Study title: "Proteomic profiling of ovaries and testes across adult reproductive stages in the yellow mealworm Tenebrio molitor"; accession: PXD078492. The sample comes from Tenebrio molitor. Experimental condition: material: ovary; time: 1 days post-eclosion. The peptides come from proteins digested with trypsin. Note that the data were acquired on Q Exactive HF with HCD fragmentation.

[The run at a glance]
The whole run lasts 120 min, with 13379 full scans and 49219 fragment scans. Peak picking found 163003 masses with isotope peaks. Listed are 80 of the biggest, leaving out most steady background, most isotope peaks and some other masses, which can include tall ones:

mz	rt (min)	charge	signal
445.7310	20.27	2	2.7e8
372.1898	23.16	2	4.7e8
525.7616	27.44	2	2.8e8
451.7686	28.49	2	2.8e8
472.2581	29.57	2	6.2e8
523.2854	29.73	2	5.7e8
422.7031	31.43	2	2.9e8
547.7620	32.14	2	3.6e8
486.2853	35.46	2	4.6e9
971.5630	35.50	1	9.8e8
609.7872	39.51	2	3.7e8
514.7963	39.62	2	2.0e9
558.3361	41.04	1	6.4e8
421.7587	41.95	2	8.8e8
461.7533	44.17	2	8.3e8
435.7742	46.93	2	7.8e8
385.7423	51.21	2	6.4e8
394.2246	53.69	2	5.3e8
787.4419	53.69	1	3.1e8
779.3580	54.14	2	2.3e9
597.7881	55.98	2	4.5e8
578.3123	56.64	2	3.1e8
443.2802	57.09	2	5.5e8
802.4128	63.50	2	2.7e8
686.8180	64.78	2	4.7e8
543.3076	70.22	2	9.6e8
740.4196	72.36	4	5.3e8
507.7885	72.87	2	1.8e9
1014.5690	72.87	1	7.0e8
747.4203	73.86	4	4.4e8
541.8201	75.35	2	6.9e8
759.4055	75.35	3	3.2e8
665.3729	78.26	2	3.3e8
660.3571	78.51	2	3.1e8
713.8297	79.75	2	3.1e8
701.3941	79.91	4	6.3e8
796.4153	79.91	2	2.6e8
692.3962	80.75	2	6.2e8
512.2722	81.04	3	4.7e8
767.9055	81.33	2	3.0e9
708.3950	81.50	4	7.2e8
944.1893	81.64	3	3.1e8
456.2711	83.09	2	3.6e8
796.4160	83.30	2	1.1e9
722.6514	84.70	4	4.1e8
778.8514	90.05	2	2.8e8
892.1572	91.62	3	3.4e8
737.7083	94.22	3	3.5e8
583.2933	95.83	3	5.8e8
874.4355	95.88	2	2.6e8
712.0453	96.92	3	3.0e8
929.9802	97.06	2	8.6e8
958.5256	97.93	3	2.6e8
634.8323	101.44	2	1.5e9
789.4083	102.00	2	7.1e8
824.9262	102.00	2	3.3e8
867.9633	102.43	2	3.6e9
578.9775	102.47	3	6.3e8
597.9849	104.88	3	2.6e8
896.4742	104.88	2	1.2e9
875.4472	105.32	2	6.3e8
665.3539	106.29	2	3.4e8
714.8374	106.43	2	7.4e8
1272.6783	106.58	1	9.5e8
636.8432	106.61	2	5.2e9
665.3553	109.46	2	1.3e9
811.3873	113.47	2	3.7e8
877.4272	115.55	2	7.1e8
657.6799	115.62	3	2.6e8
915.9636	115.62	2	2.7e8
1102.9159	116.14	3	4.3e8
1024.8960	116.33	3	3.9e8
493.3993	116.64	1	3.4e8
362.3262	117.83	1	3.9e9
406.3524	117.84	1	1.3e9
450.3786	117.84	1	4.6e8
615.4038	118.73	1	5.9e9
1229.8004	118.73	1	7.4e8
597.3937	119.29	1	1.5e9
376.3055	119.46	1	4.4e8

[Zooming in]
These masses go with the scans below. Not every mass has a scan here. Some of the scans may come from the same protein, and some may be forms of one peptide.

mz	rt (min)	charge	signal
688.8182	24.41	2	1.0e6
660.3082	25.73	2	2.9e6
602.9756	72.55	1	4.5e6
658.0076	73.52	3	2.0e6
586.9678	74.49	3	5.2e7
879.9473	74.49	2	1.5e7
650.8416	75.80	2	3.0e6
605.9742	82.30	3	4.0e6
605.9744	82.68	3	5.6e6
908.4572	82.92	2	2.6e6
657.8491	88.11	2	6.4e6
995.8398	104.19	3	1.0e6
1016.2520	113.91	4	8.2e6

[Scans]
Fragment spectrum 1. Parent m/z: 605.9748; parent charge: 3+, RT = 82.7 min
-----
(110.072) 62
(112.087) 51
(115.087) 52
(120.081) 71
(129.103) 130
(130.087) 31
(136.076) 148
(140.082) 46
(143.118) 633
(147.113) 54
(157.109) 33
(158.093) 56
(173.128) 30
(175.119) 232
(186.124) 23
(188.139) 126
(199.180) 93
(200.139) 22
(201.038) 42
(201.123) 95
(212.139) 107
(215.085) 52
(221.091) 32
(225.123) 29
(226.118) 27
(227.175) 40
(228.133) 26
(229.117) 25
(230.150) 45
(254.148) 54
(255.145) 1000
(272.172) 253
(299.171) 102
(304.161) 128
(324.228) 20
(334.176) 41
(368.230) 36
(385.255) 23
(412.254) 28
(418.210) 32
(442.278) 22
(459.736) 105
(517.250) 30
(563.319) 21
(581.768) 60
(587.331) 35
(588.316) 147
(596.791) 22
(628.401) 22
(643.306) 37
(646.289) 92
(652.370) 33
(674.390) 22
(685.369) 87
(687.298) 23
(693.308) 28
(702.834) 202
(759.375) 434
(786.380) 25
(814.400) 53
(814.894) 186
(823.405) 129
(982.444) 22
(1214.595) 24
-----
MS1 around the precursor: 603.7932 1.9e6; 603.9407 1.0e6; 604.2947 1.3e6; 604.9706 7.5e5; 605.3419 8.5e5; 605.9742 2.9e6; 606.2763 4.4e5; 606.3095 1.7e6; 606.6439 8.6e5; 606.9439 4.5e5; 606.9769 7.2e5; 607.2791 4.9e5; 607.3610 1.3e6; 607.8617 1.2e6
Interpretation: [+57.0215]-IQLLEEDLERSEER (0.90)
Source protein: Tropomyosin (GEV33_004513, A0A8J6HQ45)
Peak labels:
y1 +R: 175.12
y2 +E: 304.16
y7 2+: 459.74
y8 2+ +D: 517.25
y9 2+ +E: 581.77
y10 2+ +E: 646.29
y11 2+ +L: 702.83
y12 2+ +L: 759.38
y13 2+ +Q: 823.41
b2 +[+57.0215]-IQ: 299.17
b3 +L: 412.25
y1-H2O: 157.11
y1-NH3: 158.09
y13-H2O 2+: 814.40
y13-NH3 2+: 814.89
a1: 143.12
internal LL-CO: 199.18
internal DL-CO: 201.12
internal LL: 227.18
internal DL: 229.12
R-NH3 immonium: 112.09

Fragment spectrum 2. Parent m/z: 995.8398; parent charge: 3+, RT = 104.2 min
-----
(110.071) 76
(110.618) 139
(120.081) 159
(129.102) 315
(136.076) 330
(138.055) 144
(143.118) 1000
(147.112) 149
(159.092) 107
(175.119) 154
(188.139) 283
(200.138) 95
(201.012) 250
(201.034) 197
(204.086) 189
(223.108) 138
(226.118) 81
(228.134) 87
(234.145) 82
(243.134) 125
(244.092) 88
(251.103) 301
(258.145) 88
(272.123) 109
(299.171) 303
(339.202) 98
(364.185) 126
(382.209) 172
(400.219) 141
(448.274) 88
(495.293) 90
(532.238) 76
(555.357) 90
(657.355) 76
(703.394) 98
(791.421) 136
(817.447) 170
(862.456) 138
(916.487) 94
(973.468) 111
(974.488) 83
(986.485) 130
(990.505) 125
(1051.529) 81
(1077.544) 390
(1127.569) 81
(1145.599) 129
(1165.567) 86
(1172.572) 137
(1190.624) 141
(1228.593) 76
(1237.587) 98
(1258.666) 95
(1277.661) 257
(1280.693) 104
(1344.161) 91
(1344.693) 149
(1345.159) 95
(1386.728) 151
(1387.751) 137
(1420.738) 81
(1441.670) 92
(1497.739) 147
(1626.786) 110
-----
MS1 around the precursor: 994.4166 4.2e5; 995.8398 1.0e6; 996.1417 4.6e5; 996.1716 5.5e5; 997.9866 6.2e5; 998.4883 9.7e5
Interpretation: [+57.0215]-IQTIENELDQTQEQLTQVNGKLEEK (0.35); or other (0.65)
Source protein: Tropomyosin (GEV33_004513, A0A8J6HQ45), if the peptide is right
Peak labels:
y1 +K: 147.11
y6: 703.39
y7 +N: 817.45
y10 +TQV: 1145.60
y20 2+: 1172.57
y23 2+ +TIE: 1344.16
b2 +[+57.0215]-IQ: 299.17
b3 +T: 400.22
y1-H2O: 129.10
y2-H2O: 258.15
y21-NH3 2+: 1228.59
b3-H2O: 382.21
b4-H2O: 495.29
a1: 143.12

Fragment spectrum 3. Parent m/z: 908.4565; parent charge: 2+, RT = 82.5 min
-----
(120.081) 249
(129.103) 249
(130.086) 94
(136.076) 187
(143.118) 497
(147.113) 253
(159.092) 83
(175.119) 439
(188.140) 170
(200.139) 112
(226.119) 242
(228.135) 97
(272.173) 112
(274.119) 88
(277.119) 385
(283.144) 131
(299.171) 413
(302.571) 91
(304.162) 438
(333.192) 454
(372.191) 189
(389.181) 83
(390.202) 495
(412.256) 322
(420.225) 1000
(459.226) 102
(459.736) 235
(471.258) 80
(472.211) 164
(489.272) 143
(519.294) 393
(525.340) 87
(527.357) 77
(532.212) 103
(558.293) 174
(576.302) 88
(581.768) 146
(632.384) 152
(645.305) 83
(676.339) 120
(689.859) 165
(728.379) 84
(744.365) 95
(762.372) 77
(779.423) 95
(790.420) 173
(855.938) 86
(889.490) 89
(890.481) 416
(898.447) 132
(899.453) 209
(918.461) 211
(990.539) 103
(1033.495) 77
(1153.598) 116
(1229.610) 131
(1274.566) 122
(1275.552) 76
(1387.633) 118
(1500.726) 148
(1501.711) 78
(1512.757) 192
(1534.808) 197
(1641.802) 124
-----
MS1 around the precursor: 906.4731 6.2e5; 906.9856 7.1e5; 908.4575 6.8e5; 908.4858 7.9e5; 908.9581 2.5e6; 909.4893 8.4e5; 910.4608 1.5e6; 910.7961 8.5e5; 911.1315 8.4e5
The same neutral mass as scan 1, in a different charge state and at about the same time. Shared peaks include that scan's b2, b3, y1, y2, y7 2+ and y9 2+.
Interpretation: [+57.0215]-IQLLEEDLERSEER (0.70); or other (0.30)
Source protein: Tropomyosin (GEV33_004513, A0A8J6HQ45), if the peptide is right
Peak labels:
y1 +R: 175.12
y2 +E: 304.16
y5 +RSE: 676.34
y7 +LE: 918.46
y7 2+: 459.74
y8 +D: 1033.50
y9 2+ +E: 581.77
b2 +[+57.0215]-IQ: 299.17
b3 +L: 412.26
b4 +L: 525.34
b7 +EED: 898.45
b12: 1512.76
b13 +E: 1641.80
y11-NH3: 1387.63
y12-NH3: 1500.73
a1: 143.12
prec-H2O 2+: 899.45

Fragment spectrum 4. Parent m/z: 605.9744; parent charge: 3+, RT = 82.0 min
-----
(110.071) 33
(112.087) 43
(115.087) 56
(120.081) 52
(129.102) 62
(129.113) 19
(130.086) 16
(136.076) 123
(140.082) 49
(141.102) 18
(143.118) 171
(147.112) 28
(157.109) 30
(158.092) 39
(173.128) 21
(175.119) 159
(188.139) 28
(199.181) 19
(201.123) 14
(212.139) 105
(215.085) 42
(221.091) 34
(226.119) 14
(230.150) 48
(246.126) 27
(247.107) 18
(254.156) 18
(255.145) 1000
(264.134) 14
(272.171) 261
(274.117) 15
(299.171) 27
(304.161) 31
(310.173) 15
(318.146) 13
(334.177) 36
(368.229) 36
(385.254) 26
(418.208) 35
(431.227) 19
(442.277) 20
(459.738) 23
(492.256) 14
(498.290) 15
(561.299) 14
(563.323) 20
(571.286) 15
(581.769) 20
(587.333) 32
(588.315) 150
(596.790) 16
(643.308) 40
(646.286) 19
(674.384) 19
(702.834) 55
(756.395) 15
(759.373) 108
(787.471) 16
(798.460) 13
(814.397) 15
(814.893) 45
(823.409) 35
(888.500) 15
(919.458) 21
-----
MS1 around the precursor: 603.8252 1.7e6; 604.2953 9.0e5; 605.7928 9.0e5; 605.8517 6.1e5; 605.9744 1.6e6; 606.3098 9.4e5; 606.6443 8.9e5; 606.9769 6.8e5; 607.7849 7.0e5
The same precursor as scan 1. Shared peaks include that scan's y1, y2, y7 2+, y9 2+, y10 2+, y11 2+, y12 2+ and y13 2+.
Interpretation: [+57.0215]-IQLLEEDLERSEER (0.90)
Source protein: Tropomyosin (GEV33_004513, A0A8J6HQ45)
Peak labels:
y1 +R: 175.12
y2 +E: 304.16
y7 2+: 459.74
y9 2+ +ED: 581.77
y10 2+ +E: 646.29
y11 2+ +L: 702.83
y12 2+ +L: 759.37
y13 2+ +Q: 823.41
b2 +[+57.0215]-IQ: 299.17
y1-H2O: 157.11
y1-NH3: 158.09
y13-H2O 2+: 814.40
y13-NH3 2+: 814.89
a1: 143.12
R-NH3 immonium: 112.09
R immonium: 129.11

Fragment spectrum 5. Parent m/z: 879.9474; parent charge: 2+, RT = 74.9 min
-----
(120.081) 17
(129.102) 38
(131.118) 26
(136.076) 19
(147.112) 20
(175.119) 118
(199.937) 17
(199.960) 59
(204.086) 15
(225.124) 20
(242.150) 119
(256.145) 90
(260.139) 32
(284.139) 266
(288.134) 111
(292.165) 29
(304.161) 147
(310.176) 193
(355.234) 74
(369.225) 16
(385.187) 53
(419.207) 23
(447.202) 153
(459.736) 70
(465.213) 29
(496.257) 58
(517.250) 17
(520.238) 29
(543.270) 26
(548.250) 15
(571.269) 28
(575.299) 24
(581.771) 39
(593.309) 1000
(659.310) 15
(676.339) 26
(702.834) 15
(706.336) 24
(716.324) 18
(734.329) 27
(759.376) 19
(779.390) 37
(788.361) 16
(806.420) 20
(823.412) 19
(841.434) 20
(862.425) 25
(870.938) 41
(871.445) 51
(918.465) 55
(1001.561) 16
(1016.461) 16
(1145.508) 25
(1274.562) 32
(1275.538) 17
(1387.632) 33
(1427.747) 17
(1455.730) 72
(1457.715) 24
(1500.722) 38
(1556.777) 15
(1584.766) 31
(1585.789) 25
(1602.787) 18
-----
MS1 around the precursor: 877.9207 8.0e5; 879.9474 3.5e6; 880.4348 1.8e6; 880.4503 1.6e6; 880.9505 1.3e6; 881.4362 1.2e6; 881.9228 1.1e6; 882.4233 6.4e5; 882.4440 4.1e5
Compared with scan 4, the neutral mass is about 57.02 Da lighter. Recurring here: that scan's y1, y2, y7 2+, y9 2+, y11 2+, y12 2+ and y13 2+. Shifted by that mass: that scan's b2 to 242.15.
Interpretation: IQLLEEDLERSEER (0.99)
Source protein: Tropomyosin (GEV33_004513, A0A8J6HQ45)
Peak labels:
y1 +R: 175.12
y2 +E: 304.16
y4 +SE: 520.24
y5 +R: 676.34
y7 +LE: 918.47
y7 2+: 459.74
y8 2+ +D: 517.25
y9 2+ +E: 581.77
y11 2+ +LE: 702.83
y12 2+ +L: 759.38
y13 2+ +Q: 823.41
b2 +IQ: 242.15
b3 +L: 355.23
b7: 841.43
b12: 1455.73
b13 +E: 1584.77
y5-NH3: 659.31
y6-NH3: 788.36
y8-NH3: 1016.46
y9-NH3: 1145.51
y11-NH3: 1387.63
y12-NH3: 1500.72
b2-NH3: 225.12
a12: 1427.75
a13: 1556.78
prec-H2O 2+: 870.94
prec-H2O 2+ M+1: 871.45

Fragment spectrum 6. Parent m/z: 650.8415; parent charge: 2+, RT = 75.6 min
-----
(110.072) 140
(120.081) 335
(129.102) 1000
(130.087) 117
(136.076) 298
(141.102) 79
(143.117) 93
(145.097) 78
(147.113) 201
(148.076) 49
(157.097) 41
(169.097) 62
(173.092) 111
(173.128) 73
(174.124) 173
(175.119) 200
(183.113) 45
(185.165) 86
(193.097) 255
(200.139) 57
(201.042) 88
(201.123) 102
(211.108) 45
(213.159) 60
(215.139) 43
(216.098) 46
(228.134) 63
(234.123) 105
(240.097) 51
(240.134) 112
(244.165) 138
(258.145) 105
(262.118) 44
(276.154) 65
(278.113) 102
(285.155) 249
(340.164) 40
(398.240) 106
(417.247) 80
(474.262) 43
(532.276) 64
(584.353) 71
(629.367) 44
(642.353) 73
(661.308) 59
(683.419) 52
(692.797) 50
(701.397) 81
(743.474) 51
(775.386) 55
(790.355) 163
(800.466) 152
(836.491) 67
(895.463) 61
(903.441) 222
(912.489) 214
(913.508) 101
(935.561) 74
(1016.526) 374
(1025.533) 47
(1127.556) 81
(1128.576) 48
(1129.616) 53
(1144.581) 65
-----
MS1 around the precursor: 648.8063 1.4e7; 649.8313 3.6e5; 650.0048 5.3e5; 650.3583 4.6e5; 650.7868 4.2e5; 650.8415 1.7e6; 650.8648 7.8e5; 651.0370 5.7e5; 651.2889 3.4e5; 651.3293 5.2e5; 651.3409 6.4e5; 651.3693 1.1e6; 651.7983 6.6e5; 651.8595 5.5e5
Interpretation: [+43.0058]-IQLLEEDLER (0.85); or other (0.15)
Source protein: Tropomyosin (GEV33_004513, A0A8J6HQ45)
Peak labels:
y1 +R: 175.12
y3 +LE: 417.25
y4 +D: 532.28
y6 +EE: 790.36
y7 +L: 903.44
y8 +L: 1016.53
y9 +Q: 1144.58
b1 +[+43.0058]-I: 157.10
b2 +Q: 285.16
b3 +L: 398.24
y9-NH3: 1127.56
a1: 129.10

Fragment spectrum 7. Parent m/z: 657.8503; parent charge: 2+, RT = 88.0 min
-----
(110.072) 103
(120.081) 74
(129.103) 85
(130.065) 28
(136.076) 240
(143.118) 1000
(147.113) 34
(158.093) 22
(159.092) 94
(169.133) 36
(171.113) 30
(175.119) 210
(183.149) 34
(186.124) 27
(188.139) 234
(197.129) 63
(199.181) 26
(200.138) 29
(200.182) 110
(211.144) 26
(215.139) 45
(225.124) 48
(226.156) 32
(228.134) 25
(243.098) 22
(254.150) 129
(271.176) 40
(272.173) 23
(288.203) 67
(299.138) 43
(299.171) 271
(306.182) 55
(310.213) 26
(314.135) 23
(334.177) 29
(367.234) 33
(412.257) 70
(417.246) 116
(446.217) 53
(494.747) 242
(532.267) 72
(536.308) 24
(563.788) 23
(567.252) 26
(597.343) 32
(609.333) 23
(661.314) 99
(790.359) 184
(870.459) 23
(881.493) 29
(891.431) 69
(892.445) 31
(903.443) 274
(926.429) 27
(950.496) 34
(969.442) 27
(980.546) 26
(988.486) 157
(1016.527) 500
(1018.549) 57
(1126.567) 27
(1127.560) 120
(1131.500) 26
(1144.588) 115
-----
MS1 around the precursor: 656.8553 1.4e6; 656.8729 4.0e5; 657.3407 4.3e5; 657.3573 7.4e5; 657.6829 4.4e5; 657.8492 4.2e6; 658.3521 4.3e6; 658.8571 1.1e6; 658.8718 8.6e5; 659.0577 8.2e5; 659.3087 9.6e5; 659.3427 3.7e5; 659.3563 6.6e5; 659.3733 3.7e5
Relative to scan 6, this peptide measures about 14.02 Da heavier. The peaks in common include that scan's y1, y3, y6, y7, y8 and y9. Shifted by that mass: that scan's b1 to 171.11, b2 to 299.17, b3 to 412.26.
Interpretation: [+57.0215]-IQLLEEDLER (0.85); or other (0.15)
Source protein: Tropomyosin (GEV33_004513, A0A8J6HQ45)
Peak labels:
y1 +R: 175.12
y3 +LE: 417.25
y5 +ED: 661.31
y6 +E: 790.36
y7 +L: 903.44
y8 +L: 1016.53
y9 +Q: 1144.59
b1 +[+57.0215]-I: 171.11
b2 +Q: 299.17
b3 +L: 412.26
y1-NH3: 158.09
y9-H2O: 1126.57
y9-NH3: 1127.56
y9-H2O 2+: 563.79
a1: 143.12
a2: 271.18

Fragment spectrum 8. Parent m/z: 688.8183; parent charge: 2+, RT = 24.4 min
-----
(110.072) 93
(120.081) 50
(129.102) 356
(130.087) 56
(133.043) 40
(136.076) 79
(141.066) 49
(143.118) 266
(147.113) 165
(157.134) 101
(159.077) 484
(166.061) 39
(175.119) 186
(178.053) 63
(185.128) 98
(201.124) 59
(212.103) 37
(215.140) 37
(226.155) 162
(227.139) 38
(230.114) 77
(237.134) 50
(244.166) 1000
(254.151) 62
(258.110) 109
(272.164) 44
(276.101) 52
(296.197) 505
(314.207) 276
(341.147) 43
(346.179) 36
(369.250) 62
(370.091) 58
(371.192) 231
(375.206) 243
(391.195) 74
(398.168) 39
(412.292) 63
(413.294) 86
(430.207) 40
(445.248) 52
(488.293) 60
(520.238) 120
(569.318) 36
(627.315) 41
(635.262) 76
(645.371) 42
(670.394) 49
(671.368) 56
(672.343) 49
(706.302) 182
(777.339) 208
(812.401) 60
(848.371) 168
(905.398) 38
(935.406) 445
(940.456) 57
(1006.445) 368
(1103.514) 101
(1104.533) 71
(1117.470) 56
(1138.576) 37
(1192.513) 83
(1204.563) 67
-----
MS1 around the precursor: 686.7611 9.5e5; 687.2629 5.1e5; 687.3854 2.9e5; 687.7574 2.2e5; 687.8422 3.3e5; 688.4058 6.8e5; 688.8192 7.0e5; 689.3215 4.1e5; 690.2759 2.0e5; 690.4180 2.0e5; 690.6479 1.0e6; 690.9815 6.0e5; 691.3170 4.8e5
Interpretation: LAE[+57.0215]ASAAADESER (0.85); or other (0.15)
Source protein: Tropomyosin (GEV33_004513, A0A8J6HQ45)
Peak labels:
y1 +R: 175.12
y3 +SE: 391.20
y4 +E: 520.24
y5 +D: 635.26
y6 +A: 706.30
y7 +A: 777.34
y8 +A: 848.37
y9 +S: 935.41
y10 +A: 1006.45
y11 +E[+57.0215]: 1192.51
b2 +LA: 185.13
b3 +E[+57.0215]: 371.19
a2: 157.13
internal ASA-H2O: 212.10
internal ASA: 230.11
internal AAD: 258.11

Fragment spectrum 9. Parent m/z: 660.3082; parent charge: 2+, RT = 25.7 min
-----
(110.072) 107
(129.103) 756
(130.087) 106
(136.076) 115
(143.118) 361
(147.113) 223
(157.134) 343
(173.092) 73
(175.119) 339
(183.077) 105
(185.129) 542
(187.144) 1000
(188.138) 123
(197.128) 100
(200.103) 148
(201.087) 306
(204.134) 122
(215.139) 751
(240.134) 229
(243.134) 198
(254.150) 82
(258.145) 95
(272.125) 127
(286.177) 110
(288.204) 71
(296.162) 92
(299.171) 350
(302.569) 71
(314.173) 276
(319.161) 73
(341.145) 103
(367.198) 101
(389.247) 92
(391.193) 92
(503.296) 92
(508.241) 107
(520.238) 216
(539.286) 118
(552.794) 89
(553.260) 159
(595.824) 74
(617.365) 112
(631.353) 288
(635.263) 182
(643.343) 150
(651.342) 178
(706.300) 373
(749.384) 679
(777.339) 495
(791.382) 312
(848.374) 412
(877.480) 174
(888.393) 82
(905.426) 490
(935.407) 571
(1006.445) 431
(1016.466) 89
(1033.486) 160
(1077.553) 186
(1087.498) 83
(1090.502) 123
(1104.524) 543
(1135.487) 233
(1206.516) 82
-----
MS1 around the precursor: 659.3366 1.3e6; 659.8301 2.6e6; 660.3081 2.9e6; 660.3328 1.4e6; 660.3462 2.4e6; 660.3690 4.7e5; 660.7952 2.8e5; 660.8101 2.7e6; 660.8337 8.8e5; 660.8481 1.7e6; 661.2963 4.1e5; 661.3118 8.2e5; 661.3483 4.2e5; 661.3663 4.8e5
Compared with scan 8, the neutral mass is about 57.02 Da lighter. Recurring here: scan 8's y3, y4, y5, y6, y7, y8, y9 and y10. Moved by the same mass: that scan's b3 to 314.17, y11 to 1135.49.
Interpretation: LAEASAAADESER (0.99)
Source protein: Tropomyosin (GEV33_004513, A0A8J6HQ45)
Peak labels:
y1 +R: 175.12
y3 +SE: 391.19
y4 +E: 520.24
y5 +D: 635.26
y6 +A: 706.30
y7 +A: 777.34
y8 +A: 848.37
y9 +S: 935.41
y10 +A: 1006.45
y11 +E: 1135.49
y12 +A: 1206.52
b2 +LA: 185.13
b3 +E: 314.17
b3-H2O: 296.16
b4-H2O: 367.20
a2: 157.13
a3: 286.18
internal AEA: 272.13
Likely also present: TIAQNC[+57.0215]GANTIR, charge 2, m/z 659.83; its peaks: b2 215.14, y2 288.20, y4 503.30, y6 631.35, y7 791.38, y8 905.43, y9 1033.49, y10 1104.52

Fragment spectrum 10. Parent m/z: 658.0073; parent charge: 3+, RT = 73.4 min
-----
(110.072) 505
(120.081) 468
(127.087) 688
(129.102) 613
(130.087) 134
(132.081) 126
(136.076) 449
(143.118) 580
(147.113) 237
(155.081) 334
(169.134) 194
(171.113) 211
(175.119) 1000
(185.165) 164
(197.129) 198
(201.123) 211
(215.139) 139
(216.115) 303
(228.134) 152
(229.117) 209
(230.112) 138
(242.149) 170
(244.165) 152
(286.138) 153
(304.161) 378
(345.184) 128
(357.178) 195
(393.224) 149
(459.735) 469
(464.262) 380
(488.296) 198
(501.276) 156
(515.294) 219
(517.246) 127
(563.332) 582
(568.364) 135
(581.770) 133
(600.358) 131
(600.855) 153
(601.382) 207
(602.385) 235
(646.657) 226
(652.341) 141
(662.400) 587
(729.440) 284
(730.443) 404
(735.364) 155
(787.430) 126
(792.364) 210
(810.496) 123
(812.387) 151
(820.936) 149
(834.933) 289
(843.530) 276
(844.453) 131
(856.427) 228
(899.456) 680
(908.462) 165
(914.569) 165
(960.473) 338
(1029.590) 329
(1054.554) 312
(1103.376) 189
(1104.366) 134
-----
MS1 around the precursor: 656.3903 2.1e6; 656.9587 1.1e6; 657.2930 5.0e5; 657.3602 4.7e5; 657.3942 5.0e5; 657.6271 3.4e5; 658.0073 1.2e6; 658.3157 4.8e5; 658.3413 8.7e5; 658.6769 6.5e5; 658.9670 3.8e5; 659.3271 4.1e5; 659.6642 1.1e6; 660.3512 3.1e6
Interpretation: no confident match

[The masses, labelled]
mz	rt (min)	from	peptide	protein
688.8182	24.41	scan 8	LAE[+57.0215]ASAAADESER	Tropomyosin (A0A8J6HQ45)
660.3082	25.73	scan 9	LAEASAAADESER	Tropomyosin (A0A8J6HQ45)
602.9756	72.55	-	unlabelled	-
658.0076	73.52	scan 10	unlabelled	-
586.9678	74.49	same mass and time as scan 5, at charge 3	IQLLEEDLERSEER	Tropomyosin (A0A8J6HQ45)
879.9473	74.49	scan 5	IQLLEEDLERSEER	Tropomyosin (A0A8J6HQ45)
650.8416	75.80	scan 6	[+43.0058]-IQLLEEDLER	Tropomyosin (A0A8J6HQ45)
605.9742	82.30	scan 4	[+57.0215]-IQLLEEDLERSEER	Tropomyosin (A0A8J6HQ45)
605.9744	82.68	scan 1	[+57.0215]-IQLLEEDLERSEER	Tropomyosin (A0A8J6HQ45)
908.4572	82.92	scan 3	[+57.0215]-IQLLEEDLERSEER (uncertain)	Tropomyosin (A0A8J6HQ45), if the peptide is right
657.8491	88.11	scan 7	[+57.0215]-IQLLEEDLER	Tropomyosin (A0A8J6HQ45)
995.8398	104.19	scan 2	[+57.0215]-IQTIENELDQTQEQLTQVNGKLEEK (only a guess)	Tropomyosin (A0A8J6HQ45), if the peptide is right
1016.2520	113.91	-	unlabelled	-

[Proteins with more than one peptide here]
- Scans 1, 4, 5, 6, 7, 8 and 9: 3 peptides of Tropomyosin (GEV33_004513, A0A8J6HQ45). These scans cover residues 507-520 and 528-540 of its 719 residues. Scans 2 and 3 may belong here too.